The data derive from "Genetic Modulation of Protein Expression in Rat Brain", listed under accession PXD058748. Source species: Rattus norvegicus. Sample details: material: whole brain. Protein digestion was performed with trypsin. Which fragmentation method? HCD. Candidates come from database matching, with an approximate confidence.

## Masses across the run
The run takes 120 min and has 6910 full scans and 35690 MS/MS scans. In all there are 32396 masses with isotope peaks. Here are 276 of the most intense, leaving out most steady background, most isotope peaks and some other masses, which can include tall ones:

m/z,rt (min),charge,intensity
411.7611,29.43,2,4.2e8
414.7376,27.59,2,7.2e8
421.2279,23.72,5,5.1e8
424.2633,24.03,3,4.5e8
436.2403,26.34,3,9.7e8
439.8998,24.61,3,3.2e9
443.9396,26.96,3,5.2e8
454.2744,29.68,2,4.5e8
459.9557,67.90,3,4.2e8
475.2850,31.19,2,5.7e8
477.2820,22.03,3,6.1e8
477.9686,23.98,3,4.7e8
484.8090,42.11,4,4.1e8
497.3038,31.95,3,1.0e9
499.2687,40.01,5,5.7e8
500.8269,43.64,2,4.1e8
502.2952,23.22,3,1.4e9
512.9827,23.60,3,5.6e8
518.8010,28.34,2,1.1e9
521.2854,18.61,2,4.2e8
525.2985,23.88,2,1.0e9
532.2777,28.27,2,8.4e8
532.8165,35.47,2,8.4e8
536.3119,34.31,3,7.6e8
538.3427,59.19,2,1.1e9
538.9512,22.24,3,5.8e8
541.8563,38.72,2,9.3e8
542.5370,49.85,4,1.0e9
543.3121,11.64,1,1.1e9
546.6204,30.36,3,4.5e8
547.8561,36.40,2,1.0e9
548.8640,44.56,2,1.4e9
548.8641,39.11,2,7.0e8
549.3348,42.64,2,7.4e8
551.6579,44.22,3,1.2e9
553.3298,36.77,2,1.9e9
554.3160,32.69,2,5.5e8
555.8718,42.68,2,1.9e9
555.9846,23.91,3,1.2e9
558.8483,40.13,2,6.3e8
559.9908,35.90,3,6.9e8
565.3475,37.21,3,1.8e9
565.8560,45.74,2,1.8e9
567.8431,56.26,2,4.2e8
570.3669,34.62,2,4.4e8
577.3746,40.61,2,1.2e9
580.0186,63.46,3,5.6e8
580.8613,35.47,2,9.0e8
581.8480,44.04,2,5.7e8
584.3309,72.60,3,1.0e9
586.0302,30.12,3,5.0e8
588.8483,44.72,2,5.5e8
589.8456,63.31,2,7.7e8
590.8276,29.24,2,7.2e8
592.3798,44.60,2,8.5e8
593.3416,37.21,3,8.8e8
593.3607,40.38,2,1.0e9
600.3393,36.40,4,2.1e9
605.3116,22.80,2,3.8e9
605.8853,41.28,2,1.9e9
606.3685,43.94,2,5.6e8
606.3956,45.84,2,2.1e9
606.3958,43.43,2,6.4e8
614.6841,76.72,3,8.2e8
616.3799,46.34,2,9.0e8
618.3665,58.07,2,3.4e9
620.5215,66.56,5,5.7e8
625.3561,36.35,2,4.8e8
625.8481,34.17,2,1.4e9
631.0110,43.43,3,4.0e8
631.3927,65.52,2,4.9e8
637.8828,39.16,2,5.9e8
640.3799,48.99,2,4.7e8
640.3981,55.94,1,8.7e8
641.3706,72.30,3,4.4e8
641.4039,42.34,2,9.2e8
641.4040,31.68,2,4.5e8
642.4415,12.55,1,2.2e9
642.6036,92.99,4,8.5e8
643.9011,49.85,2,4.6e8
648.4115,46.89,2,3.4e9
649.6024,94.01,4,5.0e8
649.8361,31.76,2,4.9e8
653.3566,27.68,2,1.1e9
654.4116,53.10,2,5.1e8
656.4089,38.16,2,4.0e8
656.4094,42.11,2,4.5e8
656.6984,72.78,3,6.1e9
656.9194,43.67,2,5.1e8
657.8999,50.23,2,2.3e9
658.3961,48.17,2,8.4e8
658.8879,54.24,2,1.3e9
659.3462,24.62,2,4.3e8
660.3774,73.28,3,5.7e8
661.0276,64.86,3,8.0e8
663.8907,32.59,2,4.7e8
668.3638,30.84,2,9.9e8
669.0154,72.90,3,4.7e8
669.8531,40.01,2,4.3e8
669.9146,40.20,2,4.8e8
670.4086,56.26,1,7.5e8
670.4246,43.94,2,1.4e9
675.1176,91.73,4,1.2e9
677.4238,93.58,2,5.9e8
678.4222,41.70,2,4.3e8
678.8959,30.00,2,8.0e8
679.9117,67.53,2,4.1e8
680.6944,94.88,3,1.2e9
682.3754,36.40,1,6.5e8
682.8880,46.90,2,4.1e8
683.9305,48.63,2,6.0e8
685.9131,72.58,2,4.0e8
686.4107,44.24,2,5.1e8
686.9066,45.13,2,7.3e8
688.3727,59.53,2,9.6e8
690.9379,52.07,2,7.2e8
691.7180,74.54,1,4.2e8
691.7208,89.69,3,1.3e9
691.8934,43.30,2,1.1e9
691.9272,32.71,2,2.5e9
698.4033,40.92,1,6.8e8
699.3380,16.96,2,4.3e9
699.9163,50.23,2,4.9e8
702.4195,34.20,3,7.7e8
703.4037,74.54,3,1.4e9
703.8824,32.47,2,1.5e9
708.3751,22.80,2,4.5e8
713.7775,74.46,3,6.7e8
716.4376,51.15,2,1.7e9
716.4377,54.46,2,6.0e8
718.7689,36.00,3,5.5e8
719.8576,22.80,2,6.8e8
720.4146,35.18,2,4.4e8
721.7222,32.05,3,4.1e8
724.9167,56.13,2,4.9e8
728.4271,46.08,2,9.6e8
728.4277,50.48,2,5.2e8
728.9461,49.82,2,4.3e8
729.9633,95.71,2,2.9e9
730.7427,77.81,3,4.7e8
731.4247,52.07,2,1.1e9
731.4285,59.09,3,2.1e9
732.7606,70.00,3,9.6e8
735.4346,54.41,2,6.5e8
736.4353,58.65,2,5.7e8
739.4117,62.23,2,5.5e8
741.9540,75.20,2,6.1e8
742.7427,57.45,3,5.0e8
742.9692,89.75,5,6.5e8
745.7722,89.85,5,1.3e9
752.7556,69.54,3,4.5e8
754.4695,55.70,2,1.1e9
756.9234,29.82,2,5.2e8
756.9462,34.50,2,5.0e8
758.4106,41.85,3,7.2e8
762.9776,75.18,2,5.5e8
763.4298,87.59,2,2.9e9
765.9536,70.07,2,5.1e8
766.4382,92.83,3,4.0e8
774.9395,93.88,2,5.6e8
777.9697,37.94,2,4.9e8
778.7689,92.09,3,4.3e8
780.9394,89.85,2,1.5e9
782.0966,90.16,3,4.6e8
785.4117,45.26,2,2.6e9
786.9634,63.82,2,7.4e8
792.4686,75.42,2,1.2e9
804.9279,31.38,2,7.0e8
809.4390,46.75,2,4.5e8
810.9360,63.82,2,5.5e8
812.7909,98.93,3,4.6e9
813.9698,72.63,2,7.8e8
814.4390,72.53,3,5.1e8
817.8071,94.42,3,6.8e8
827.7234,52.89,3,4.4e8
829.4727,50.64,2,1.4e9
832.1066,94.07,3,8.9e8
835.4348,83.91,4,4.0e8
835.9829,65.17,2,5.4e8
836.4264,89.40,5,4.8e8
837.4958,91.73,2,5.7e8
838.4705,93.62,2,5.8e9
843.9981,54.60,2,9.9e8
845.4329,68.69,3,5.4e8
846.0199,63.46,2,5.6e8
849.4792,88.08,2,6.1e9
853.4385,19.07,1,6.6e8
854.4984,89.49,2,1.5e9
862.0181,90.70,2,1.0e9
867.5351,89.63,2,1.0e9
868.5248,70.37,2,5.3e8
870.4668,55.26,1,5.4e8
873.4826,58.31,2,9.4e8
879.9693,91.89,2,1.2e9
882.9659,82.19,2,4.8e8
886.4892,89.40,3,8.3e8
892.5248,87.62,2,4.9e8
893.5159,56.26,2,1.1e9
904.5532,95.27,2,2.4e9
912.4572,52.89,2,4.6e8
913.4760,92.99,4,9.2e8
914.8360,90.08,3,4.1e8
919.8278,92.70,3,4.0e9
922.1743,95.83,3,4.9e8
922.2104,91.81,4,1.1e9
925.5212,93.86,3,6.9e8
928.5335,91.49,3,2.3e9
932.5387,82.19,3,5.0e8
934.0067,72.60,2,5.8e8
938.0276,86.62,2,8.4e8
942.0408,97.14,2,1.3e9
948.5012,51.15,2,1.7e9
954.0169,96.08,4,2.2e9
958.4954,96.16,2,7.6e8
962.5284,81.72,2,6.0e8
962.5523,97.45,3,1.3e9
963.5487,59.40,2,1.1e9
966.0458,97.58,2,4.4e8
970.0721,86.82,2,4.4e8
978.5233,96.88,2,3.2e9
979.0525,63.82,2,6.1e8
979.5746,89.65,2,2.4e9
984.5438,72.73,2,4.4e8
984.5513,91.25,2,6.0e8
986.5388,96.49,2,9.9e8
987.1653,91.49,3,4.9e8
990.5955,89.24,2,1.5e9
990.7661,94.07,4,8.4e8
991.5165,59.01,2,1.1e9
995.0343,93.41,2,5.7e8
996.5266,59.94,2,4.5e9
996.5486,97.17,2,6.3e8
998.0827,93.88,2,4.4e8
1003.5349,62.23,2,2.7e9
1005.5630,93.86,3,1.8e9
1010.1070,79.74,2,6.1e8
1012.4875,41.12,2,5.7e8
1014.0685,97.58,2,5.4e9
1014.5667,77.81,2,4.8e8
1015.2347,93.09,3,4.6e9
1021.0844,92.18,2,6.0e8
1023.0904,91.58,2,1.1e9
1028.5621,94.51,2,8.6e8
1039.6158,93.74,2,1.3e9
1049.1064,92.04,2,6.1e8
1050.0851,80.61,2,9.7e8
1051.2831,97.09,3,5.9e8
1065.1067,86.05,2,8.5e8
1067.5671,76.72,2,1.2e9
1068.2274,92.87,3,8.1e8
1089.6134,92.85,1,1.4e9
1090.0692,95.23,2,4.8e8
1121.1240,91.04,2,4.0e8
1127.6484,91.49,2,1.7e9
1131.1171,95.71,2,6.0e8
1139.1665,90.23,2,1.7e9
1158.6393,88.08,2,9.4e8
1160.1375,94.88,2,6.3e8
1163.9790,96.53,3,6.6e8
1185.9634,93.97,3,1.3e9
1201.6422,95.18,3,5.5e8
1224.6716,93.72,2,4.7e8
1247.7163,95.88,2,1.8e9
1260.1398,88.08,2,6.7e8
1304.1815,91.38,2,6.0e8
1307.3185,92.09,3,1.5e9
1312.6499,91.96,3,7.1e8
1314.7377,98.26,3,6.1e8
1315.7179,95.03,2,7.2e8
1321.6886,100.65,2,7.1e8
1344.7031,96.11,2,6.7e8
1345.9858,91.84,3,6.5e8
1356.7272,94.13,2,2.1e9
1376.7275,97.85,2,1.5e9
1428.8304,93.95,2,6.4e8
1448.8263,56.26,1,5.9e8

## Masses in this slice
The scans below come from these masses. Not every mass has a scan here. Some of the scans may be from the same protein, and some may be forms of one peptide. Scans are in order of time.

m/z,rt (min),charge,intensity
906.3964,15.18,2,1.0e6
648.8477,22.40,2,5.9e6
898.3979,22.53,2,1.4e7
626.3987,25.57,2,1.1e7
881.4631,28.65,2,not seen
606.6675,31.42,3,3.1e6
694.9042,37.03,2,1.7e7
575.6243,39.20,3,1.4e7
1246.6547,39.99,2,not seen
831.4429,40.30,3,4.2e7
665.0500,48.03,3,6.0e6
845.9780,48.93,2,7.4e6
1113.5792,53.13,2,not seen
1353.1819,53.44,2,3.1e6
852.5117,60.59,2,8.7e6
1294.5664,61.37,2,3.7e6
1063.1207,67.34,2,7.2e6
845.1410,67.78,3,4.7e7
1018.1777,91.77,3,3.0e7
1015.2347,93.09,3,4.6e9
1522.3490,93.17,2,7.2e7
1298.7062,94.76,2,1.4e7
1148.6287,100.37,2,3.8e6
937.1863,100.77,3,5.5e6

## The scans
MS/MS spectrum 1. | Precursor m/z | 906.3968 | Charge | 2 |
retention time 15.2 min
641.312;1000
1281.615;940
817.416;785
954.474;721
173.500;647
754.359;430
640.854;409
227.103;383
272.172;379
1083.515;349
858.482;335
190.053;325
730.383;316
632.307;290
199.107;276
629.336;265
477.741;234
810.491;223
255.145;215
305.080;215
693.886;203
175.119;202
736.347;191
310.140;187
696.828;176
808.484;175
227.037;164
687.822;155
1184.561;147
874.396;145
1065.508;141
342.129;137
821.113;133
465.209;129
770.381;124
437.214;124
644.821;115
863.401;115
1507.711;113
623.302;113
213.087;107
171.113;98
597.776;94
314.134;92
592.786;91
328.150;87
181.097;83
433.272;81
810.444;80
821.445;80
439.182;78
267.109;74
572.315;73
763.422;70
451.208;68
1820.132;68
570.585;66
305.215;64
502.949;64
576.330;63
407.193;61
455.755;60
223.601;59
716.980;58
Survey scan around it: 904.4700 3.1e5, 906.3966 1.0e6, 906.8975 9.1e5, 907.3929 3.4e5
Suggested sequence: [+42.0106]-M[+15.9949]DPEPTEHSTGGGSVPR, 99%
Source protein: Amino acid transporter heavy chain SLC3A2 (Slc3a2, A0A0H2UHQ0)
Assigned peaks: 171.113 int(PT-CO); 175.119 y(1); 181.097 int(PT-H2O); 190.053 b(1); 199.107 int(PT); 213.087 int(DP); 227.103 int(PE); 255.145 y(2)-NH3; 267.109 int(EH); 272.172 y(2); 305.080 b(2); 310.140 int(EPT-H2O); 328.150 int(EPT); 342.129 int(DPE); 439.182 int(DPEP); 465.209 int(PTEH); 477.741 y(10)^2; 572.315 y(6); 592.786 y(12)^2; 629.336 y(7); 632.307 y(13)-H2O^2; 641.312 y(13)^2; 696.828 y(14)-H2O^2; 730.383 y(8); 754.359 y(15)^2; 817.416 y(9); 874.396 p-CH4SO^2; 954.474 y(10); 1065.508 y(11)-H2O; 1083.515 y(11); 1184.561 y(12); 1281.615 y(13); 1507.711 y(15)

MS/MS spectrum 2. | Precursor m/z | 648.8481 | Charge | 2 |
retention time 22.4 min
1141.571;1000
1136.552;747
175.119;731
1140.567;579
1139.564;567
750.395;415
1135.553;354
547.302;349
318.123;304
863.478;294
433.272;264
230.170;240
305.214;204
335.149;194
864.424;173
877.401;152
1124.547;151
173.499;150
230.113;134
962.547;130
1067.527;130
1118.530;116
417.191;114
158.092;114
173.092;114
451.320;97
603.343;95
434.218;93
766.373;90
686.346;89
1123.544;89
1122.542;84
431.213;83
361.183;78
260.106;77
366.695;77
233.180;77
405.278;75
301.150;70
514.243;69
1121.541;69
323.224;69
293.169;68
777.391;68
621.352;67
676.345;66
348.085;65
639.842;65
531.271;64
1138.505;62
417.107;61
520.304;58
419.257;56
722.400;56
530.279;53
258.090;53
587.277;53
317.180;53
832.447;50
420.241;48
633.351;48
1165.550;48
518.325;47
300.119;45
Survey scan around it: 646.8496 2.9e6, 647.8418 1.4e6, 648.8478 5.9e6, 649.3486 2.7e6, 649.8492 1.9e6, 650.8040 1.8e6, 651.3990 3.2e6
Suggested sequence: [+304.2071]-QSTELVC[+57.0215]R, 99%
Source protein: Conserved oligomeric Golgi complex subunit 6 (Cog6, Q68FP9)
Assigned peaks: 158.092 y(1)-NH3; 175.119 y(1); 305.214 whole tag; 318.123 y(2)-NH3; 335.149 y(2); 405.278 a(1); 417.191 y(3)-NH3; 431.213 int(STEL); 433.272 b(1); 434.218 y(3); 520.304 b(2); 530.279 y(4)-NH3; 547.302 y(4); 603.343 b(3)-H2O; 621.352 b(3); 639.842 p-H2O^2; 676.345 y(5); 722.400 a(4); 750.395 b(4); 777.391 y(6); 863.478 b(5); 864.424 y(7); 962.547 b(6)

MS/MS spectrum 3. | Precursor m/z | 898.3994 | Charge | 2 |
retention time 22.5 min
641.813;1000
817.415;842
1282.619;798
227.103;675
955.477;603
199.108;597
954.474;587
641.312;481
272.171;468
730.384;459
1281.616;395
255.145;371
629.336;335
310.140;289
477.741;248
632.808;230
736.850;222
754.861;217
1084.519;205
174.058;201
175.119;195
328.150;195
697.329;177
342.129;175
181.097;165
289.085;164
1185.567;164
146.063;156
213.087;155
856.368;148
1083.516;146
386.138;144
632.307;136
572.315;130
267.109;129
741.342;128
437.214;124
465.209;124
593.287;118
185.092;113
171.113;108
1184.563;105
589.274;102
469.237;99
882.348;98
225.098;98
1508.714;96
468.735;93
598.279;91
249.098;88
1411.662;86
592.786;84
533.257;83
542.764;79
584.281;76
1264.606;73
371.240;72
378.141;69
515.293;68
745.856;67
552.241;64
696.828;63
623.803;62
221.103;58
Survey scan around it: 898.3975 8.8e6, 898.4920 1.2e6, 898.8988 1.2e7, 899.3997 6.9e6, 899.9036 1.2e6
Relative to scan 1, this peptide measures about 15.99 Da lighter. Shared peaks include that scan's y(9), y(10), y(10)^2, y(11), y(12), y(12)^2, y(13) and y(13)^2. Moved by the same mass: scan 1's b(1) to 174.058, b(2) to 289.085.
Suggested sequence: [+42.0106]-MDPEPTEHSTGGGSVPR, 99%
Source protein: Amino acid transporter heavy chain SLC3A2 (Slc3a2, A0A0H2UHQ0)
Assigned peaks: 146.063 a(1); 171.113 int(PT-CO); 174.058 b(1); 175.119 y(1); 181.097 int(PT-H2O); 185.092 int(DP-CO); 199.108 int(PT); 213.087 int(DP); 225.098 int(HS); 227.103 int(PE); 249.098 int(EH-H2O); 255.145 y(2)-NH3; 267.109 int(EH); 272.171 y(2); 289.085 b(2); 310.140 int(EPT-H2O); 328.150 int(EPT); 342.129 int(DPE); 371.240 y(3); 386.138 b(3); 465.209 int(PTEH); 468.735 y(10)-H2O^2; 469.237 y(10)-H2O^2 iso1; 477.741 y(10)^2; 515.293 y(5); 533.257 y(11)-H2O^2; 552.241 int(PTEHS); 572.315 y(6); 592.786 y(12)^2; 593.287 y(12)^2 iso1; 629.336 y(7); 632.307 y(13)-H2O^2; 641.312 y(13)^2; 696.828 y(14)-H2O^2; 730.384 y(8); 817.415 y(9); 954.474 y(10); 955.477 y(10) iso1; 1083.516 y(11); 1184.563 y(12); 1281.616 y(13)

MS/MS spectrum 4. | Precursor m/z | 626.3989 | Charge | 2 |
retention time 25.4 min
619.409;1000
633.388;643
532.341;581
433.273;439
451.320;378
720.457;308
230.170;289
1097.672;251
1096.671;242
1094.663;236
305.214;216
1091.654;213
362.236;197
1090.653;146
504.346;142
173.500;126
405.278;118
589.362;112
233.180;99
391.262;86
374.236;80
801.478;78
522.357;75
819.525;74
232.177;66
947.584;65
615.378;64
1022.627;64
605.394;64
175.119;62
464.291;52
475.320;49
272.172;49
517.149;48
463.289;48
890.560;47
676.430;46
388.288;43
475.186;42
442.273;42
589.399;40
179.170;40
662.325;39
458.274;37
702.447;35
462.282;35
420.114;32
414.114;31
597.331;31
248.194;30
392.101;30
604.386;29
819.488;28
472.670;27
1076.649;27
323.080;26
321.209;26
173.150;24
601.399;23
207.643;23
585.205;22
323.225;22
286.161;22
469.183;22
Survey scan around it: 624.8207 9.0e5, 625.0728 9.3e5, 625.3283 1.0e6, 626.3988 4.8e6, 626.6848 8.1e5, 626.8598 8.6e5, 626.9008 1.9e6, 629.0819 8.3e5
Suggested sequence: [+304.2071]-GAVTPAK[+304.2071], 99%
Source protein: Nucleolin (Ncl, P13383)
Assigned peaks: 305.214 whole tag; 362.236 b(1); 405.278 a(2); 433.273 b(2); 451.320 y(1); 504.346 a(3); 522.357 y(2); 532.341 b(3); 601.399 y(3)-H2O; 605.394 a(4); 615.378 b(4)-H2O; 619.409 y(3); 633.388 b(4); 702.447 y(4)-H2O; 720.457 y(4); 801.478 b(6); 819.525 y(5); 890.560 y(6)

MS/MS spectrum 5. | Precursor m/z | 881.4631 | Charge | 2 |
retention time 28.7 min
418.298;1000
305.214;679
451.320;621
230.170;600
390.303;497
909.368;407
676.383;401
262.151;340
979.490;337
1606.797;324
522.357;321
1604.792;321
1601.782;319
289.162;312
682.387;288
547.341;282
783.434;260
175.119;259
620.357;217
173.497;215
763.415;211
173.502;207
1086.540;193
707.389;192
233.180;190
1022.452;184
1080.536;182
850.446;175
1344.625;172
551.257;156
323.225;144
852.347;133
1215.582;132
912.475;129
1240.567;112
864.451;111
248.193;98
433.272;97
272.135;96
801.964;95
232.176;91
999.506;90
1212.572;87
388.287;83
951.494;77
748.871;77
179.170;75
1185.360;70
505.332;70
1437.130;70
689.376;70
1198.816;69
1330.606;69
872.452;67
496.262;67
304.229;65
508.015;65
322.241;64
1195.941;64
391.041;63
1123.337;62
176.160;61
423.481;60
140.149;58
Suggested sequence: [+304.2071]-IEESSETC[+57.0215]AK[+304.2071], 99%
Source protein: Tyrosine-protein kinase Fer (Fer, P09760)
Assigned peaks: 305.214 whole tag; 390.303 a(1); 418.298 b(1); 451.320 y(1); 505.332 y(2)-NH3; 522.357 y(2); 547.341 b(2); 676.383 b(3); 682.387 y(3); 763.415 b(4); 783.434 y(4); 850.446 b(5); 872.452 p-H2O^2; 912.475 y(5); 951.494 a(6); 979.490 b(6); 999.506 y(6); 1080.536 b(7); 1086.540 y(7); 1212.572 a(8); 1215.582 y(8); 1240.567 b(8); 1344.625 y(9)

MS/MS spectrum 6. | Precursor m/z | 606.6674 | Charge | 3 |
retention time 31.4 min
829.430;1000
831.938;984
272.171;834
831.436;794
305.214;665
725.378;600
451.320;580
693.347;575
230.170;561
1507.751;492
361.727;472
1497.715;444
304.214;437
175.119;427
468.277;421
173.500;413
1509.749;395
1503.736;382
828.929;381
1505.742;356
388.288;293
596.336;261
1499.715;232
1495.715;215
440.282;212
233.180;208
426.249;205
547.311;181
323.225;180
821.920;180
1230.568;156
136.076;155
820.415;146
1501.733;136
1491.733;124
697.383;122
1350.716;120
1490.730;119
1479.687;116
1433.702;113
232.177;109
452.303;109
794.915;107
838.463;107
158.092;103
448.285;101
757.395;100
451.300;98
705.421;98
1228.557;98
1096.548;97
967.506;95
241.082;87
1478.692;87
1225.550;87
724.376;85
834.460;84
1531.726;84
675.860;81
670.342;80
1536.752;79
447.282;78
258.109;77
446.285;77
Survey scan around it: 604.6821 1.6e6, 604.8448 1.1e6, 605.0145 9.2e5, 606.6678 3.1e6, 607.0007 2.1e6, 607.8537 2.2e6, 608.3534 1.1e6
Suggested sequence: [+304.2071]-YQEIEEDRK[+304.2071], 99%
Source protein: RCG53571, isoform CRA_b (Ccdc9, A6J8A3)
Assigned peaks: 136.076 imm Y; 304.214 y(2)^2; 305.214 whole tag; 361.727 y(3)^2; 426.249 y(4)^2; 440.282 a(1); 451.320 y(1); 468.277 b(1); 547.311 y(6)^2; 596.336 b(2); 675.860 y(8)^2; 697.383 a(3); 705.421 y(3)-NH3; 725.378 b(3); 834.460 y(4)-NH3; 838.463 b(4); 967.506 b(5); 1096.548 b(6); 1350.716 y(8)

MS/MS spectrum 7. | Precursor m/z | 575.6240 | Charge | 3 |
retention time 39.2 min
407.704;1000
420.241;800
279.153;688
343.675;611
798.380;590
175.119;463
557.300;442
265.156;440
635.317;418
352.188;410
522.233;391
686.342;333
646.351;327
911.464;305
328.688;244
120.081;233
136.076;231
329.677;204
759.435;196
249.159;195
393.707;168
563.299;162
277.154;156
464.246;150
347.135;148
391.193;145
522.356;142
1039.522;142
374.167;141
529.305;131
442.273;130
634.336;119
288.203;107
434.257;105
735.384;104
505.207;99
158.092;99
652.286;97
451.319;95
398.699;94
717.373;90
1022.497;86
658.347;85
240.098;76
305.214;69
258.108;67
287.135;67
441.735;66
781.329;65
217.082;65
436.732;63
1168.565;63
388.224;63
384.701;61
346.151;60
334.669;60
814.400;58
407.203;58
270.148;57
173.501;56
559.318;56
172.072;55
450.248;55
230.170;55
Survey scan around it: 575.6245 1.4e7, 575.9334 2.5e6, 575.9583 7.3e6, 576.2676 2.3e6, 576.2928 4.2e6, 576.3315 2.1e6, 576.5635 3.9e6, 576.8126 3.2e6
Suggested sequence: [+304.2071]-DHEQLYIMSER, 99%
Source protein: Plexin-A4 (Plxna4, D3ZES7)
Assigned peaks: 136.076 imm Y; 158.092 y(1)-NH3; 175.119 y(1); 217.082 int(SE); 240.098 int(EQ-H2O); 249.159 int(LY-CO); 258.108 int(EQ); 270.148 b(2)-H2O^2; 277.154 int(LY); 279.153 b(2)^2; 287.135 y(2)-NH3; 305.214 whole tag; 334.669 b(3)-H2O^2; 343.675 b(3)^2; 374.167 y(3)-NH3; 391.193 y(3); 398.699 b(4)-H2O^2; 407.704 b(4)^2; 420.241 b(1); 464.246 b(5)^2; 505.207 y(4)-NH3; 522.233 y(4); 529.305 a(2); 557.300 b(2); 635.317 y(5); 658.347 a(3); 686.342 b(3); 798.380 y(6); 814.400 b(4); 911.464 y(7); 1022.497 y(8)-NH3; 1039.522 y(8); 1168.565 y(9)

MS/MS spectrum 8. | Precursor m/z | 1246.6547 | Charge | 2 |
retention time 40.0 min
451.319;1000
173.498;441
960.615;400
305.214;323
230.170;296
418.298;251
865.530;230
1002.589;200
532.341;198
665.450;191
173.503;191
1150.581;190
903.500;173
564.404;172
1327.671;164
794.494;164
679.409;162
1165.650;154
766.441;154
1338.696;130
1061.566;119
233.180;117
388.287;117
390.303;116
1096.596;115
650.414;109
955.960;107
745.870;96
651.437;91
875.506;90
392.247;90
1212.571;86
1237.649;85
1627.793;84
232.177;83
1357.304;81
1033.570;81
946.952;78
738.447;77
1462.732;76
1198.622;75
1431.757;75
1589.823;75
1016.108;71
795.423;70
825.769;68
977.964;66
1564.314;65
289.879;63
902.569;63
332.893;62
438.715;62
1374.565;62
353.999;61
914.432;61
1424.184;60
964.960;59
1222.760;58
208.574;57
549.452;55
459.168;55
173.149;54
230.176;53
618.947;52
Suggested sequence: [+304.2071]-LNFSHGTHEYHAETIK[+304.2071], 90%
Source protein: Pyruvate kinase PKM (Pkm, P11980)
Assigned peaks: 305.214 whole tag; 390.303 a(1); 418.298 b(1); 451.319 y(1); 532.341 b(2); 564.404 y(2); 665.450 y(3); 679.409 b(3); 738.447 a(4); 745.870 b(10)^2; 766.441 b(4); 794.494 y(4); 865.530 y(5); 875.506 a(5); 903.500 b(5); 914.432 b(13)^2; 955.960 b(14)-H2O^2; 964.960 b(14)^2; 1002.589 y(6); 1033.570 a(7); 1061.566 b(7); 1165.650 y(7); 1198.622 b(8); 1237.649 p-H2O^2; 1327.671 b(9); 1431.757 y(9); 1589.823 y(11); 1627.793 b(11)

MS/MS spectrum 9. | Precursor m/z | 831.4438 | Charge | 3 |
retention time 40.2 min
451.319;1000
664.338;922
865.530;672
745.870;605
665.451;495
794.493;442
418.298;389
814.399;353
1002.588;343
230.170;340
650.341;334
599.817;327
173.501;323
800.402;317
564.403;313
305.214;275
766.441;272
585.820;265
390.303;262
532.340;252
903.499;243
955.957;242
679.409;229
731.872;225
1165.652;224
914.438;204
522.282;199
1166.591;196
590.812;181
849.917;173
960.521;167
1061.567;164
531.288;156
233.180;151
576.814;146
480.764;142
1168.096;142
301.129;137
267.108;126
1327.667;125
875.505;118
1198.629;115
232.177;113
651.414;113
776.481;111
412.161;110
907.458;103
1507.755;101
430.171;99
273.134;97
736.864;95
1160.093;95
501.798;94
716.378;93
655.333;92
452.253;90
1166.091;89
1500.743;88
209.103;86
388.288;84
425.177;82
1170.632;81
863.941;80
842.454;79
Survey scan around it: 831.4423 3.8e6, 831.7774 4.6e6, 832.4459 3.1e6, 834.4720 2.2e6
The same neutral mass as scan 8, in a different charge state and at about the same time. The peaks in common include that scan's b(13)^2, y(1), y(2), y(3), y(4), y(5), y(6) and y(7).
Suggested sequence: [+304.2071]-LNFSHGTHEYHAETIK[+304.2071], 99%
Source protein: Pyruvate kinase PKM (Pkm, P11980)
Assigned peaks: 209.103 int(HA); 267.108 int(HE); 273.134 int(YH-CO); 301.129 int(YH); 305.214 whole tag; 390.303 a(1); 412.161 int(HEY-H2O); 418.298 b(1); 425.177 int(GTHE); 430.171 int(HEY); 451.319 y(1); 452.253 b(5)^2; 480.764 b(6)^2; 501.798 y(6)^2; 522.282 b(7)-H2O^2; 531.288 b(7)^2; 532.340 b(2); 564.403 y(2); 590.812 b(8)-H2O^2; 599.817 b(8)^2; 651.414 a(3); 655.333 b(9)-H2O^2; 664.338 b(9)^2; 665.451 y(3); 679.409 b(3); 716.378 y(9)^2; 736.864 b(10)-H2O^2; 745.870 b(10)^2; 766.441 b(4); 776.481 y(4)-H2O; 794.493 y(4); 814.399 b(11)^2; 849.917 b(12)^2; 863.941 y(12)^2; 865.530 y(5); 875.505 a(5); 903.499 b(5); 907.458 y(13)^2; 914.438 b(13)^2; 955.957 b(14)-H2O^2; 960.521 b(6); 1002.588 y(6); 1061.567 b(7); 1165.652 y(7); 1170.632 a(8); 1198.629 b(8); 1327.667 b(9)

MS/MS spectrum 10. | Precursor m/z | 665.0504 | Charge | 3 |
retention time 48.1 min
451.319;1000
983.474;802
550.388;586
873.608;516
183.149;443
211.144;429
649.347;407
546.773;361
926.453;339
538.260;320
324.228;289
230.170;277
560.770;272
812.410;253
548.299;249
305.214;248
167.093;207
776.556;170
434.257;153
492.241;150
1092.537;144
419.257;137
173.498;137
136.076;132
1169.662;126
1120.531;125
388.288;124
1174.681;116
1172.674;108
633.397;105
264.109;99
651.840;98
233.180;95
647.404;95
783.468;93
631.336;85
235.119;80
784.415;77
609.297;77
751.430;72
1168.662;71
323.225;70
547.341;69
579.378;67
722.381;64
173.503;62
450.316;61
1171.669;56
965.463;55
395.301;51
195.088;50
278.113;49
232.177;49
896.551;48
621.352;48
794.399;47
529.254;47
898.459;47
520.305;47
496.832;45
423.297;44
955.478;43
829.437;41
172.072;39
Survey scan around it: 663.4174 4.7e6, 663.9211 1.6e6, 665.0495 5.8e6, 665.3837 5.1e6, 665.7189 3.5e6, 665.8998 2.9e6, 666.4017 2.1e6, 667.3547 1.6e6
Suggested sequence: [+304.2071]-NETYNGHPLLVK[+304.2071], 99%
Source protein: THO complex subunit 2 (Thoc2, A0A0G2K8V3)
Assigned peaks: 136.076 imm Y; 167.093 int(GH-CO); 172.072 int(NG); 183.149 int(PL-CO); 195.088 int(GH); 211.144 int(PL); 235.119 int(HP); 278.113 int(YN); 305.214 whole tag; 324.228 int(PLL); 419.257 b(1); 423.297 int(PLLV); 451.319 y(1); 520.305 a(2); 548.299 b(2); 550.388 y(2); 560.770 b(7)^2; 609.297 b(8)^2; 621.352 a(3); 631.336 b(3)-H2O; 649.347 b(3); 722.381 b(10)^2; 776.556 y(4); 784.415 a(4); 794.399 b(4)-H2O; 812.410 b(4); 873.608 y(5); 898.459 a(5); 926.453 b(5); 955.478 a(6); 965.463 b(6)-H2O; 983.474 b(6); 1092.537 a(7); 1120.531 b(7)

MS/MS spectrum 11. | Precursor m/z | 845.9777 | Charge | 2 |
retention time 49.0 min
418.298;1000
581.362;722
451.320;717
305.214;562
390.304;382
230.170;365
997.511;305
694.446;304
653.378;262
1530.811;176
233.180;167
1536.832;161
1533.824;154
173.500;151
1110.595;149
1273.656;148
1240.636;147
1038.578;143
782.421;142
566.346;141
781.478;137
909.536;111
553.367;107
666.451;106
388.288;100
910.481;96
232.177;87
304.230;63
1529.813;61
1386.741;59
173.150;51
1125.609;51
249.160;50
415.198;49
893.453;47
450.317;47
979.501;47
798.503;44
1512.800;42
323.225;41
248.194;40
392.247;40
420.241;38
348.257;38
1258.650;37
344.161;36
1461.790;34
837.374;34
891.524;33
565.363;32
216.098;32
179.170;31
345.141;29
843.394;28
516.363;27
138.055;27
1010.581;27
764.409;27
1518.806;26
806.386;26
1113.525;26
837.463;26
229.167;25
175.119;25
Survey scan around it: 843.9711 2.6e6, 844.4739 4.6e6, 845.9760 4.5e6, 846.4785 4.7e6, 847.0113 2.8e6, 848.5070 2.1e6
Suggested sequence: [+304.2071]-LYISQESDK[+304.2071], 99%
Source protein: Phosphatidylinositol 4-kinase alpha (Pi4ka, O08662)
Assigned peaks: 216.098 int(SQ); 305.214 whole tag; 345.141 int(SQE); 390.304 a(1); 418.298 b(1); 451.320 y(1); 553.367 a(2); 566.346 y(2); 581.362 b(2); 653.378 y(3); 666.451 a(3); 694.446 b(3); 764.409 y(4)-H2O; 781.478 b(4); 782.421 y(4); 837.463 p-NH3^2; 891.524 b(5)-H2O; 893.453 y(5)-NH3; 909.536 b(5); 910.481 y(5); 979.501 y(6)-H2O; 997.511 y(6); 1010.581 a(6); 1038.578 b(6); 1110.595 y(7); 1125.609 b(7); 1240.636 b(8); 1273.656 y(8)

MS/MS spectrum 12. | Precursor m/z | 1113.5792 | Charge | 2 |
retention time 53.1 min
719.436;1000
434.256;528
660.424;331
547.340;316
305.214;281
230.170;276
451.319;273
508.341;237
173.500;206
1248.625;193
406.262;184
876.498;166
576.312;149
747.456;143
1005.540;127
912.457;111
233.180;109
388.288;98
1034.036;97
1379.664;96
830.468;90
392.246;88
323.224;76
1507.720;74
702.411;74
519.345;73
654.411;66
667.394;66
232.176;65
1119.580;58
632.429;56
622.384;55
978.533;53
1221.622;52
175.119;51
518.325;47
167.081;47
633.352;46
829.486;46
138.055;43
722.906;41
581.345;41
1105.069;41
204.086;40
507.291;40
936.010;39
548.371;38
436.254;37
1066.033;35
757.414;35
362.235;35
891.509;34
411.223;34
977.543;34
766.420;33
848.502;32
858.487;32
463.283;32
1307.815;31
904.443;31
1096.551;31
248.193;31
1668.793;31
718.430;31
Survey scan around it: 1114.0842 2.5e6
Suggested sequence: [+304.2071]-EILSEENEMQPNGK[+304.2071], 99%
Source protein: Long-chain-fatty-acid--CoA ligase 4 (Acsl4, O35547)
Assigned peaks: 305.214 whole tag; 406.262 a(1); 434.256 b(1); 451.319 y(1); 508.341 y(2); 519.345 a(2); 547.340 b(2); 622.384 y(3); 632.429 a(3); 660.424 b(3); 702.411 y(4)-NH3; 719.436 y(4); 747.456 b(4); 830.468 y(5)-NH3; 848.502 a(5); 858.487 b(5)-H2O; 876.498 b(5); 977.543 a(6); 978.533 y(6); 1005.540 b(6); 1105.069 p-NH3^2; 1119.580 b(7); 1221.622 y(8); 1248.625 b(8); 1379.664 b(9); 1507.720 b(10)

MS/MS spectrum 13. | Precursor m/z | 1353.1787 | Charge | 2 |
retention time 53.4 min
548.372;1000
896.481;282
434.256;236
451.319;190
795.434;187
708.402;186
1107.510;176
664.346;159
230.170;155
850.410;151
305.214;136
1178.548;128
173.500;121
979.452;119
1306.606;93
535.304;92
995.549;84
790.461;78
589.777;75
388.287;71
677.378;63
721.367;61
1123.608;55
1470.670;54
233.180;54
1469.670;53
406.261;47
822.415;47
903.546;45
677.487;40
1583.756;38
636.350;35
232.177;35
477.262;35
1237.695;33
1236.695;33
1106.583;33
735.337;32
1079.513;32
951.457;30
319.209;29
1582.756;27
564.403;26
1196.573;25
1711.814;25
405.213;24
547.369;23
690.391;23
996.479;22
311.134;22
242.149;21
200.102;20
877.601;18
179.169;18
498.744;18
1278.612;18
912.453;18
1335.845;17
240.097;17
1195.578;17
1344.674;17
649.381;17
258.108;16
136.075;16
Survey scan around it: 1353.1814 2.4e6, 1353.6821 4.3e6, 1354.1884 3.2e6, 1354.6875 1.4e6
Suggested sequence: [+304.2071]-ETEGEEQAQYLQVTSC[+57.0215]PK[+304.2071], 99%
Source protein: Potassium voltage-gated channel subfamily A member 2 (Kcna2, P63142)
Assigned peaks: 136.075 imm Y; 200.102 int(QA); 240.097 int(EQ-H2O); 242.149 int(LQ); 258.108 int(EQ); 305.214 whole tag; 405.213 int(QYL); 406.261 a(1); 434.256 b(1); 451.319 y(1); 535.304 b(2); 548.372 y(2); 636.350 a(3); 664.346 b(3); 690.391 y(3)-H2O; 708.402 y(3); 721.367 b(4); 795.434 y(4); 822.415 a(5); 850.410 b(5); 896.481 y(5); 951.457 a(6); 979.452 b(6); 995.549 y(6); 1079.513 a(7); 1106.583 y(7)-NH3; 1107.510 b(7); 1123.608 y(7); 1178.548 b(8); 1236.695 y(8); 1237.695 y(8) iso1; 1278.612 a(9); 1306.606 b(9); 1344.674 p-NH3^2; 1469.670 b(10); 1470.670 b(10) iso1; 1582.756 b(11); 1583.756 b(11) iso1

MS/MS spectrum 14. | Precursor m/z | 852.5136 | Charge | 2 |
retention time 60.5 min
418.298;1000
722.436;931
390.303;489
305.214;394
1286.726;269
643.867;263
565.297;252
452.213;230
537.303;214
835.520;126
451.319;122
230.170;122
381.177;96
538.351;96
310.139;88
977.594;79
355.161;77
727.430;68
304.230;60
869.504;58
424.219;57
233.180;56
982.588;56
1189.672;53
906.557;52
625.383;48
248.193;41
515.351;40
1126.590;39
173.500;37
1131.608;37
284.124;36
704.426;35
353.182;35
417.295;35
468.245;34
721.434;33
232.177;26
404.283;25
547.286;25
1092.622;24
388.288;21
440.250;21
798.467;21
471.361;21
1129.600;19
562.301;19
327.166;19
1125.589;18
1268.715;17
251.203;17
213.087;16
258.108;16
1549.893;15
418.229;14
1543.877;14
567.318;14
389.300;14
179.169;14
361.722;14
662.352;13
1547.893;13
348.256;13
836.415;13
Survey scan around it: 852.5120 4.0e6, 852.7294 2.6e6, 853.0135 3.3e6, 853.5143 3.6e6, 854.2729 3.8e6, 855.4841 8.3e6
Suggested sequence: [+304.2071]-LPPDAALPSSK[+304.2071], 99%
Source protein: Potential RabGAP (Tbc1d10a, Q566D9)
Assigned peaks: 213.087 int(PD); 258.108 int(DAA); 284.124 int(PDA); 305.214 whole tag; 310.139 int(PPD); 355.161 int(PDAA); 381.177 int(PPDA); 390.303 a(1); 418.298 b(1); 451.319 y(1); 452.213 int(PPDAA); 468.245 int(PDAAL); 515.351 b(2); 538.351 y(2); 565.297 int(PPDAAL); 625.383 y(3); 643.867 y(10)^2; 704.426 y(4)-H2O; 722.436 y(4); 727.430 b(4); 798.467 b(5); 835.520 y(5); 869.504 b(6); 906.557 y(6); 977.594 y(7); 982.588 b(7); 1092.622 y(8); 1189.672 y(9); 1268.715 y(10)-H2O; 1286.726 y(10)

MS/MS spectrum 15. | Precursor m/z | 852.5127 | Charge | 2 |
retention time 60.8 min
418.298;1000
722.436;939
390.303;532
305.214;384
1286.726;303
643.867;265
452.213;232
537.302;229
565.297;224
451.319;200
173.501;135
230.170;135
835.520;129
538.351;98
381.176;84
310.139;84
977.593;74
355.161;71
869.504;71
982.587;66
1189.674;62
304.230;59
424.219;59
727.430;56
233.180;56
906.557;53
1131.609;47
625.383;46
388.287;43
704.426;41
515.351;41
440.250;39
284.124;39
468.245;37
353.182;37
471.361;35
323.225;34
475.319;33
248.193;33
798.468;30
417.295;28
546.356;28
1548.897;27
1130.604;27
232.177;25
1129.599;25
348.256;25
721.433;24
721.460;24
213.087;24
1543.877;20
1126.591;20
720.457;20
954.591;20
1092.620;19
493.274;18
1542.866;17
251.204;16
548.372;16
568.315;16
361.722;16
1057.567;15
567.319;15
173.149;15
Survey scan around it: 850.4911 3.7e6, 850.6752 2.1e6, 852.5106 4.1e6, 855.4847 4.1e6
The same precursor as scan 14 and at about the same time. Recurring here: that scan's y(4), y(5), y(6), y(7), y(8), y(9), y(10) and y(10)^2.
Suggested sequence: [+304.2071]-LPPDAALPSSK[+304.2071], 99%
Source protein: Potential RabGAP (Tbc1d10a, Q566D9)
Assigned peaks: 213.087 int(PD); 284.124 int(PDA); 305.214 whole tag; 310.139 int(PPD); 355.161 int(PDAA); 381.176 int(PPDA); 390.303 a(1); 418.298 b(1); 451.319 y(1); 452.213 int(PPDAA); 468.245 int(PDAAL); 515.351 b(2); 538.351 y(2); 565.297 int(PPDAAL); 625.383 y(3); 643.867 y(10)^2; 704.426 y(4)-H2O; 722.436 y(4); 727.430 b(4); 798.468 b(5); 835.520 y(5); 869.504 b(6); 906.557 y(6); 954.591 a(7); 977.593 y(7); 982.587 b(7); 1092.620 y(8); 1189.674 y(9); 1286.726 y(10)

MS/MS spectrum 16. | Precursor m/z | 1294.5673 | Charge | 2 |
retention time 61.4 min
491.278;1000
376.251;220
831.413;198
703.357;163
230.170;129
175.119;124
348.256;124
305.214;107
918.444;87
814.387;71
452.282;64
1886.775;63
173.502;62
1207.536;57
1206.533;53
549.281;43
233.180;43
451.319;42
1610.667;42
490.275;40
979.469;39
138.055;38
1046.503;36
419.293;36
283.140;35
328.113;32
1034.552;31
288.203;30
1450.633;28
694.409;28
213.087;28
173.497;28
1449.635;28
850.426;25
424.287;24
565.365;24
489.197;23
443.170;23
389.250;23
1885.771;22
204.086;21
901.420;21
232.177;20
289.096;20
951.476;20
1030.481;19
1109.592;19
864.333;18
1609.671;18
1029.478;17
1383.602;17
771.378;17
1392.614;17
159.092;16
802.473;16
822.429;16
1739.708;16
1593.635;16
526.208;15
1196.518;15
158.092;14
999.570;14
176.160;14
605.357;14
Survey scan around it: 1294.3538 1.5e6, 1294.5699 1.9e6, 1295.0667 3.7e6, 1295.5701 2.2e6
Suggested sequence: [+304.2071]-ADPDFEC[+57.0215]GWC[+57.0215]QSPGQC[+57.0215]TLR, 99%
Source protein: Plexin-A4 (Plxna4, D3ZES7)
Assigned peaks: 158.092 y(1)-NH3; 159.092 imm W; 175.119 y(1); 213.087 int(DP); 283.140 int(PGQ); 288.203 y(2); 289.096 int(C[+57.0215]Q); 305.214 whole tag; 328.113 int(DPD); 348.256 a(1); 376.251 b(1); 389.250 y(3); 443.170 int(PGQC[+57.0215]); 489.197 int(PDFE); 491.278 b(2); 549.281 y(4); 703.357 b(4); 814.387 y(7)-NH3; 822.429 a(5); 831.413 y(7); 850.426 b(5); 901.420 y(8)-NH3; 918.444 y(8); 951.476 a(6); 979.469 b(6); 1029.478 y(9)-NH3; 1030.481 y(9)-NH3 iso1; 1046.503 y(9); 1196.518 b(8); 1206.533 y(10); 1207.536 y(10) iso1; 1392.614 y(11); 1449.635 y(12); 1450.633 y(12) iso1; 1609.671 y(13); 1739.708 b(12)-H2O; 1885.771 y(15)

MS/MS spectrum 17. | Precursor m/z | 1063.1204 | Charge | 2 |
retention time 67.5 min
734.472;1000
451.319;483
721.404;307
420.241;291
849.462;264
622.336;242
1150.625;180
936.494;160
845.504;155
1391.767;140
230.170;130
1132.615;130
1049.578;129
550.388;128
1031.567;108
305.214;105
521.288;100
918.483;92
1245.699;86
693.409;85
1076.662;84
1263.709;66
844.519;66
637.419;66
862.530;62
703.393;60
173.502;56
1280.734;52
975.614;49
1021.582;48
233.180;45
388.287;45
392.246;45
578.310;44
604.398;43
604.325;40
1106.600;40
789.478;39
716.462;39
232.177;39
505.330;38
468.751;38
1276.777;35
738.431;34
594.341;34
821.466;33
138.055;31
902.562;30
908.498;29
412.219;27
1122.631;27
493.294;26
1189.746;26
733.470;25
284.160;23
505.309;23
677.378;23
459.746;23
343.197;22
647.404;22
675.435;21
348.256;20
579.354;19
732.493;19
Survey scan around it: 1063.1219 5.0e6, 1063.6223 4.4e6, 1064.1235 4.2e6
Suggested sequence: [+304.2071]-DTTVQSLTLQPSVK[+304.2071], 99%
Source protein: von Willebrand factor A domain-containing protein 8 (Vwa8, A0A0G2K3W1)
Assigned peaks: 284.160 int(PSV); 305.214 whole tag; 343.197 int(TLQ); 392.246 a(1); 412.219 int(QPSV); 420.241 b(1); 451.319 y(1); 493.294 a(2); 521.288 b(2); 550.388 y(2); 594.341 a(3); 604.325 b(3)-H2O; 622.336 b(3); 637.419 y(3); 693.409 a(4); 703.393 b(4)-H2O; 716.462 y(4)-H2O; 721.404 b(4); 734.472 y(4); 821.466 a(5); 844.519 y(5)-H2O; 845.504 y(5)-NH3; 849.462 b(5); 862.530 y(5); 908.498 a(6); 918.483 b(6)-H2O; 936.494 b(6); 975.614 y(6); 1021.582 a(7); 1031.567 b(7)-H2O; 1049.578 b(7); 1076.662 y(7); 1122.631 a(8); 1132.615 b(8)-H2O; 1150.625 b(8); 1189.746 y(8); 1245.699 b(9)-H2O; 1263.709 b(9); 1276.777 y(9); 1391.767 b(10)

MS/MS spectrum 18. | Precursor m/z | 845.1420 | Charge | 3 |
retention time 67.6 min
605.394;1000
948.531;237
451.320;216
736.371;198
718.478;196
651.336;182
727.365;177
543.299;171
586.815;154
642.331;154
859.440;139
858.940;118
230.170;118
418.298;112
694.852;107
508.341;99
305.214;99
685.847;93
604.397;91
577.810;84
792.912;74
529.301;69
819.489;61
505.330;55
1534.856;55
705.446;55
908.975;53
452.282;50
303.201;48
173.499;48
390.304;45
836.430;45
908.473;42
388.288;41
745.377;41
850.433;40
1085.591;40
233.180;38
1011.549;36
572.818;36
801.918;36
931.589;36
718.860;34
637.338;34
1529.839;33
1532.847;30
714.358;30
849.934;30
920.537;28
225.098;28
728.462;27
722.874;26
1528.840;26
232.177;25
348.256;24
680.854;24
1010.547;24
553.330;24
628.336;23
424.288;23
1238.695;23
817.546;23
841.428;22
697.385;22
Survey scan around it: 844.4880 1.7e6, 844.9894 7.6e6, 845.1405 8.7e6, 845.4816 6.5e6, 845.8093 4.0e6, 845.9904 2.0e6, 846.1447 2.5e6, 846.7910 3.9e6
Suggested sequence: [+304.2071]-ISVTNEHSESTLNVLPGK[+304.2071], 99%
Source protein: Phosphatidylinositol 4-kinase alpha (Pi4ka, O08662)
Assigned peaks: 225.098 int(HS); 303.201 y(3)^2; 305.214 whole tag; 390.304 a(1); 418.298 b(1); 451.320 y(1); 505.330 b(2); 508.341 y(2); 543.299 b(7)^2; 577.810 b(8)-H2O^2; 586.815 b(8)^2; 604.397 b(3); 605.394 y(3); 642.331 b(9)-H2O^2; 651.336 b(9)^2; 685.847 b(10)-H2O^2; 694.852 b(10)^2; 705.446 b(4); 718.478 y(4); 736.371 b(11)-H2O^2; 745.377 b(11)^2; 792.912 b(12)-H2O^2; 801.918 b(12)^2; 817.546 y(5); 819.489 b(5); 849.934 b(13)-H2O^2; 850.433 b(13)-NH3^2; 858.940 b(13)^2; 859.440 b(13)^2 iso1; 908.473 b(14)^2; 908.975 b(14)^2 iso1; 920.537 a(6); 931.589 y(6); 948.531 b(6); 1085.591 b(7)

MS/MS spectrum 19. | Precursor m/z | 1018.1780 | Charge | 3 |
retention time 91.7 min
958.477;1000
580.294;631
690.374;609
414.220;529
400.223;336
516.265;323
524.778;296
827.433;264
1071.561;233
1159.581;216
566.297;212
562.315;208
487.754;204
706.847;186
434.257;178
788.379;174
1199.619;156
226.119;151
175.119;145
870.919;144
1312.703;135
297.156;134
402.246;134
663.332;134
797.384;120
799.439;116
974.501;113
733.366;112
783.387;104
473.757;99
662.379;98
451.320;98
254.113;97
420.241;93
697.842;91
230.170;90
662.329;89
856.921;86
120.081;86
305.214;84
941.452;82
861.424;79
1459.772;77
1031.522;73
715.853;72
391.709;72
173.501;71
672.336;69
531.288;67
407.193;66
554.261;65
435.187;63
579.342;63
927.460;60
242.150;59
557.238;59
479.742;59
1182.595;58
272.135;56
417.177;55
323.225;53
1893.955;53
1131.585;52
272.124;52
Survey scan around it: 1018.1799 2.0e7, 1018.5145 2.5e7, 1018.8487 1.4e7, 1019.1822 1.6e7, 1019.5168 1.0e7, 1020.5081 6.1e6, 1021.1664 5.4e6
Suggested sequence: [+304.2071]-EQQHFGQPSSYFLQLPQAMELNR, 99%
Source protein: Kynurenine--oxoglutarate transaminase 1 (Kyat1, Q08415)
Assigned peaks: 120.081 imm F; 175.119 y(1); 226.119 int(QP); 242.150 int(LQ); 254.113 int(PSS-H2O); 272.124 int(PSS); 272.135 y(2)-NH3; 297.156 int(PQA); 305.214 whole tag; 402.246 y(3); 414.220 b(4)^2; 434.257 b(1); 435.187 int(PSSY); 479.742 y(8)^2; 487.754 b(5)^2; 516.265 b(6)^2; 531.288 y(4); 557.238 int(PQAME); 562.315 b(2); 580.294 b(7)^2; 662.329 y(5); 662.379 a(3); 663.332 b(9)-H2O^2; 672.336 b(9)^2; 690.374 b(3); 706.847 b(10)-H2O^2; 715.853 b(10)^2; 733.366 y(6); 788.379 b(11)-H2O^2; 797.384 b(11)^2; 799.439 a(4); 827.433 b(4); 861.424 y(7); 870.919 b(12)^2; 927.460 b(13)^2; 941.452 y(8)-NH3; 958.477 y(8); 974.501 b(5); 1031.522 b(6); 1071.561 y(9); 1131.585 a(7); 1159.581 b(7); 1182.595 y(10)-NH3; 1199.619 y(10); 1312.703 y(11); 1459.772 y(12); 1893.955 y(16)

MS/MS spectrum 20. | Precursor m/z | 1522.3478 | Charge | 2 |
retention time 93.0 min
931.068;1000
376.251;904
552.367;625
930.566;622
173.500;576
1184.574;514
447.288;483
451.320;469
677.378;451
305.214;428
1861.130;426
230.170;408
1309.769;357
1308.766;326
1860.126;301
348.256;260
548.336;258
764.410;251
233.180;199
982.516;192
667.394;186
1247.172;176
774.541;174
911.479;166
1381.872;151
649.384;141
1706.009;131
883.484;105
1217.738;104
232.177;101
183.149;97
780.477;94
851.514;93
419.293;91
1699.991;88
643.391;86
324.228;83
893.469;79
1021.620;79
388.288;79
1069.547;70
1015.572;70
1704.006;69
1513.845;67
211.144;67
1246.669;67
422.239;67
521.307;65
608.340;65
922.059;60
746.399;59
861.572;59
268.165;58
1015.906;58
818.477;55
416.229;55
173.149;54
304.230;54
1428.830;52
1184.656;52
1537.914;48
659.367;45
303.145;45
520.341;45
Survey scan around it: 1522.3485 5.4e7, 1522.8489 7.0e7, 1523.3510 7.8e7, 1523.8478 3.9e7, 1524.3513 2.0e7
Suggested sequence: [+304.2071]-AATESFASDPILYRPVAVALDTK[+304.2071], 99%
Source protein: Pyruvate kinase PKM (Pkm, P11980)
Assigned peaks: 183.149 int(PI-CO); 211.144 int(PI); 268.165 int(PVA); 305.214 whole tag; 324.228 int(PIL); 348.256 a(1); 376.251 b(1); 419.293 a(2); 447.288 b(2); 451.320 y(1); 520.341 a(3); 548.336 b(3); 552.367 y(2); 643.391 int(PILYR); 649.384 y(3)-H2O; 659.367 b(4)-H2O; 667.394 y(3); 677.378 b(4); 746.399 b(5)-H2O; 764.410 b(5); 780.477 y(4); 851.514 y(5); 883.484 a(6); 893.469 b(6)-H2O; 911.479 b(6); 922.059 y(14)-NH3^2; 930.566 y(14)^2; 931.068 y(14)^2 iso1; 982.516 b(7); 1021.620 y(7); 1069.547 b(8); 1184.574 b(9); 1217.738 y(9); 1246.669 b(21)^2; 1247.172 b(21)^2 iso1; 1513.845 p-NH3^2; 1860.126 y(14); 1861.130 y(14) iso1

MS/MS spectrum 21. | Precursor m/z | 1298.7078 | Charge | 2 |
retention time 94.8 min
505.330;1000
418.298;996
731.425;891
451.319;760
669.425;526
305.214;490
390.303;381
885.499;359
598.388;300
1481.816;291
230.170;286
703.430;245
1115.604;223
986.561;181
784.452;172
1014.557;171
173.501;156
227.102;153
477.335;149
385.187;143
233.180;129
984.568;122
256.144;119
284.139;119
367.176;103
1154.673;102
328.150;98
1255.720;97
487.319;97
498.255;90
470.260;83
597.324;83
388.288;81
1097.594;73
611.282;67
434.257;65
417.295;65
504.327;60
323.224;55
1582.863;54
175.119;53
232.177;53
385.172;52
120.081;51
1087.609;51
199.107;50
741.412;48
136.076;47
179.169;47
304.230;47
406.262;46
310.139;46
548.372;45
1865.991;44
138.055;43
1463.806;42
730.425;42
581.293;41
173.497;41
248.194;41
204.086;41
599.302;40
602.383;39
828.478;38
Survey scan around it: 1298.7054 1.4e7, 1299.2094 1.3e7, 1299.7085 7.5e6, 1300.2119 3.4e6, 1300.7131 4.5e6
Suggested sequence: [+304.2071]-LSPEPWTPETGLVTDAFK[+304.2071], 99%
Source protein: Long-chain-fatty-acid--CoA ligase 4 (Acsl4, O35547)
Assigned peaks: 120.081 imm F; 199.107 int(TP); 227.102 int(PE); 256.144 int(PW-CO); 284.139 int(PW); 305.214 whole tag; 310.139 int(TPE-H2O); 328.150 int(TPE); 367.176 int(PWT-H2O); 385.172 int(PETG); 385.187 int(PWT); 390.303 a(1); 418.298 b(1); 451.319 y(1); 477.335 a(2); 487.319 b(2)-H2O; 498.255 int(PETGL); 505.330 b(2); 597.324 int(PETGLV); 598.388 y(2); 602.383 b(3); 611.282 int(PEPWT); 669.425 y(3); 703.430 a(4); 731.425 b(4); 741.412 y(11)^2; 784.452 y(4); 828.478 b(5); 885.499 y(5); 984.568 y(6); 986.561 a(6); 1014.557 b(6); 1087.609 a(7); 1097.594 b(7)-H2O; 1115.604 b(7); 1154.673 y(8); 1255.720 y(9); 1463.806 y(11)-H2O; 1481.816 y(11); 1582.863 y(12); 1865.991 y(14)

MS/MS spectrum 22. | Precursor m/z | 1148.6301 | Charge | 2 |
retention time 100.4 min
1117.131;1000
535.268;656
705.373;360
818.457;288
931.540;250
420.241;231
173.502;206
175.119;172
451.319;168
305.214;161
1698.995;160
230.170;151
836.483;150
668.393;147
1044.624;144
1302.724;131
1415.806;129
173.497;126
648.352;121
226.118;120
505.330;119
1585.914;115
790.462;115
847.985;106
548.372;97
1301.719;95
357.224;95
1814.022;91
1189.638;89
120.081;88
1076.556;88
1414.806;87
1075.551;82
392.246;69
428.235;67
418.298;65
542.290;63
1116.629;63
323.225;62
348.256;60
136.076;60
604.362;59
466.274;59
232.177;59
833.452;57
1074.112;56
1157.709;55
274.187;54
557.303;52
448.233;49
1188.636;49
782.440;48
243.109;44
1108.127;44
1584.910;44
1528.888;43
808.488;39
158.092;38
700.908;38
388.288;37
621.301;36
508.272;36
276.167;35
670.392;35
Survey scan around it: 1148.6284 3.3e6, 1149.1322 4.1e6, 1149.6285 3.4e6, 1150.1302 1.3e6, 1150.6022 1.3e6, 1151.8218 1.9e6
Suggested sequence: [+304.2071]-DDIGIILINQYIAEM[+15.9949]VR, 99%
Source protein: V-type proton ATPase subunit F (Atp6v1f, P50408)
Assigned peaks: 136.076 imm Y; 158.092 y(1)-NH3; 175.119 y(1); 274.187 y(2); 305.214 whole tag; 357.224 y(3)-CH4SO; 392.246 a(1); 420.241 b(1); 535.268 b(2); 557.303 y(5)-CH4SO; 621.301 y(5); 648.352 b(3); 670.392 y(6)-CH4SO; 705.373 b(4); 790.462 a(5); 818.457 b(5); 833.452 y(7)-CH4SO; 931.540 b(6); 1044.624 b(7); 1075.551 y(9)-CH4SO; 1076.556 y(9)-CH4SO iso1; 1116.629 p-CH4SO^2; 1157.709 b(8); 1188.636 y(10)-CH4SO; 1301.719 y(11)-CH4SO; 1302.724 y(11)-CH4SO iso1; 1414.806 y(12)-CH4SO; 1415.806 y(12)-CH4SO iso1; 1584.910 y(14)-CH4SO

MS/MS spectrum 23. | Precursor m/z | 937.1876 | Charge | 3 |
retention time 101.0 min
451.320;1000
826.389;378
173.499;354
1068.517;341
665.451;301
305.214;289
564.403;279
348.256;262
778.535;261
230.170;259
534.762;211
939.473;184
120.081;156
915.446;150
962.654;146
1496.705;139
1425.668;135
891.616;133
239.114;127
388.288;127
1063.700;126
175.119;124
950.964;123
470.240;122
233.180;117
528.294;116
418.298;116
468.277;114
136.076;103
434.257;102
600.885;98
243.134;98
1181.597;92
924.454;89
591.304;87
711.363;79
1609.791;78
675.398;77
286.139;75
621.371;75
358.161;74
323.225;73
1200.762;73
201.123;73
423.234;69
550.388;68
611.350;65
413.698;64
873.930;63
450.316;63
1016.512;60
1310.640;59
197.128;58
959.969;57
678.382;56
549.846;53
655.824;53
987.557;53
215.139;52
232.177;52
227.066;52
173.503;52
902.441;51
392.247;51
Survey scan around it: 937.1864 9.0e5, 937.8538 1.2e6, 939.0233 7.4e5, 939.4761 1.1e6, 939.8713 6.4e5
Suggested sequence: [+304.2071]-YNEDLELEDAIHTAILTLK[+304.2071], 99%
Source protein: Proteasome subunit alpha type-2 (Psma2, P17220)
Assigned peaks: 136.076 imm Y; 197.128 int(LT-H2O); 215.139 int(LT); 239.114 int(HT); 243.134 int(LE); 305.214 whole tag; 358.161 int(EDL); 423.234 int(AIHT); 451.320 y(1); 468.277 b(1); 564.403 y(2); 600.885 y(8)^2; 665.451 y(3); 711.363 b(3); 778.535 y(4); 826.389 b(4); 873.930 b(12)^2; 891.616 y(5); 915.446 b(13)-H2O^2; 924.454 b(13)^2; 939.473 b(5); 950.964 b(14)-H2O^2; 959.969 b(14)^2; 962.654 y(6); 1016.512 b(15)^2; 1063.700 y(7); 1068.517 b(6); 1181.597 b(7); 1200.762 y(8); 1310.640 b(8); 1425.668 b(9); 1496.705 b(10); 1609.791 b(11)

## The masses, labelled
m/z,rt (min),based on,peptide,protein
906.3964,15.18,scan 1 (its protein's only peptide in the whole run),[+42.0106]-M[+15.9949]DPEPTEHSTGGGSVPR,Slc3a2 (rests on one peptide)
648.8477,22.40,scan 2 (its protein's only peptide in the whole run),[+304.2071]-QSTELVC[+57.0215]R,Cog6 (rests on one peptide)
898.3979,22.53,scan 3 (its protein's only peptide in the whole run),[+42.0106]-MDPEPTEHSTGGGSVPR,Slc3a2 (rests on one peptide)
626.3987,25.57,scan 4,[+304.2071]-GAVTPAK[+304.2071],Ncl
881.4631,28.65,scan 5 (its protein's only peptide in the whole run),[+304.2071]-IEESSETC[+57.0215]AK[+304.2071],Fer (rests on one peptide)
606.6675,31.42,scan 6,[+304.2071]-YQEIEEDRK[+304.2071],Ccdc9
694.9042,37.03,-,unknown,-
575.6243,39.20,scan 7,[+304.2071]-DHEQLYIMSER,Plxna4
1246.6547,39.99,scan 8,[+304.2071]-LNFSHGTHEYHAETIK[+304.2071],Pkm
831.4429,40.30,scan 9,[+304.2071]-LNFSHGTHEYHAETIK[+304.2071],Pkm
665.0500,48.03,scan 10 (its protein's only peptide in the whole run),[+304.2071]-NETYNGHPLLVK[+304.2071],Thoc2 (rests on one peptide)
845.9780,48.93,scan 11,[+304.2071]-LYISQESDK[+304.2071],Pi4ka
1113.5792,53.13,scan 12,[+304.2071]-EILSEENEMQPNGK[+304.2071],Acsl4
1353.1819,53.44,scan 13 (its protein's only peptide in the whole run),[+304.2071]-ETEGEEQAQYLQVTSC[+57.0215]PK[+304.2071],Kcna2 (rests on one peptide)
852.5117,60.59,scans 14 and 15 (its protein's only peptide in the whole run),[+304.2071]-LPPDAALPSSK[+304.2071],Tbc1d10a (rests on one peptide)
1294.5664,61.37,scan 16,[+304.2071]-ADPDFEC[+57.0215]GWC[+57.0215]QSPGQC[+57.0215]TLR,Plxna4
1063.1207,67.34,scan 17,[+304.2071]-DTTVQSLTLQPSVK[+304.2071],Vwa8
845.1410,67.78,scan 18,[+304.2071]-ISVTNEHSESTLNVLPGK[+304.2071],Pi4ka
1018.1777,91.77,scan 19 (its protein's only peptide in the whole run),[+304.2071]-EQQHFGQPSSYFLQLPQAMELNR,Kyat1 (rests on one peptide)
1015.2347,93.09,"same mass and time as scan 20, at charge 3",[+304.2071]-AATESFASDPILYRPVAVALDTK[+304.2071],Pkm
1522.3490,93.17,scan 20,[+304.2071]-AATESFASDPILYRPVAVALDTK[+304.2071],Pkm
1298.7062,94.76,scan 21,[+304.2071]-LSPEPWTPETGLVTDAFK[+304.2071],Acsl4
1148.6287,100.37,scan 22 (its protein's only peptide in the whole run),[+304.2071]-DDIGIILINQYIAEM[+15.9949]VR,Atp6v1f (rests on one peptide)
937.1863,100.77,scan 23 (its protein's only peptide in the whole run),[+304.2071]-YNEDLELEDAIHTAILTLK[+304.2071],Psma2 (rests on one peptide)

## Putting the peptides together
- Scans 7 and 16: 2 peptides of Plexin-A4 (Plxna4, D3ZES7). These scans cover residues 489-499 and 816-834 of its 1893 residues.
- Scans 8, 9 and 20: 2 peptides of Pyruvate kinase PKM (Pkm, P11980). These scans cover residues 74-89 and 93-115 of its 531 residues.
- Scans 11 and 18: 2 peptides of Phosphatidylinositol 4-kinase alpha (Pi4ka, O08662). These scans cover residues 532-549 and 593-601 of its 2096 residues.
- Scans 12 and 21: 2 peptides of Long-chain-fatty-acid--CoA ligase 4 (Acsl4, O35547). These scans cover residues 100-113 and 673-690 of its 711 residues.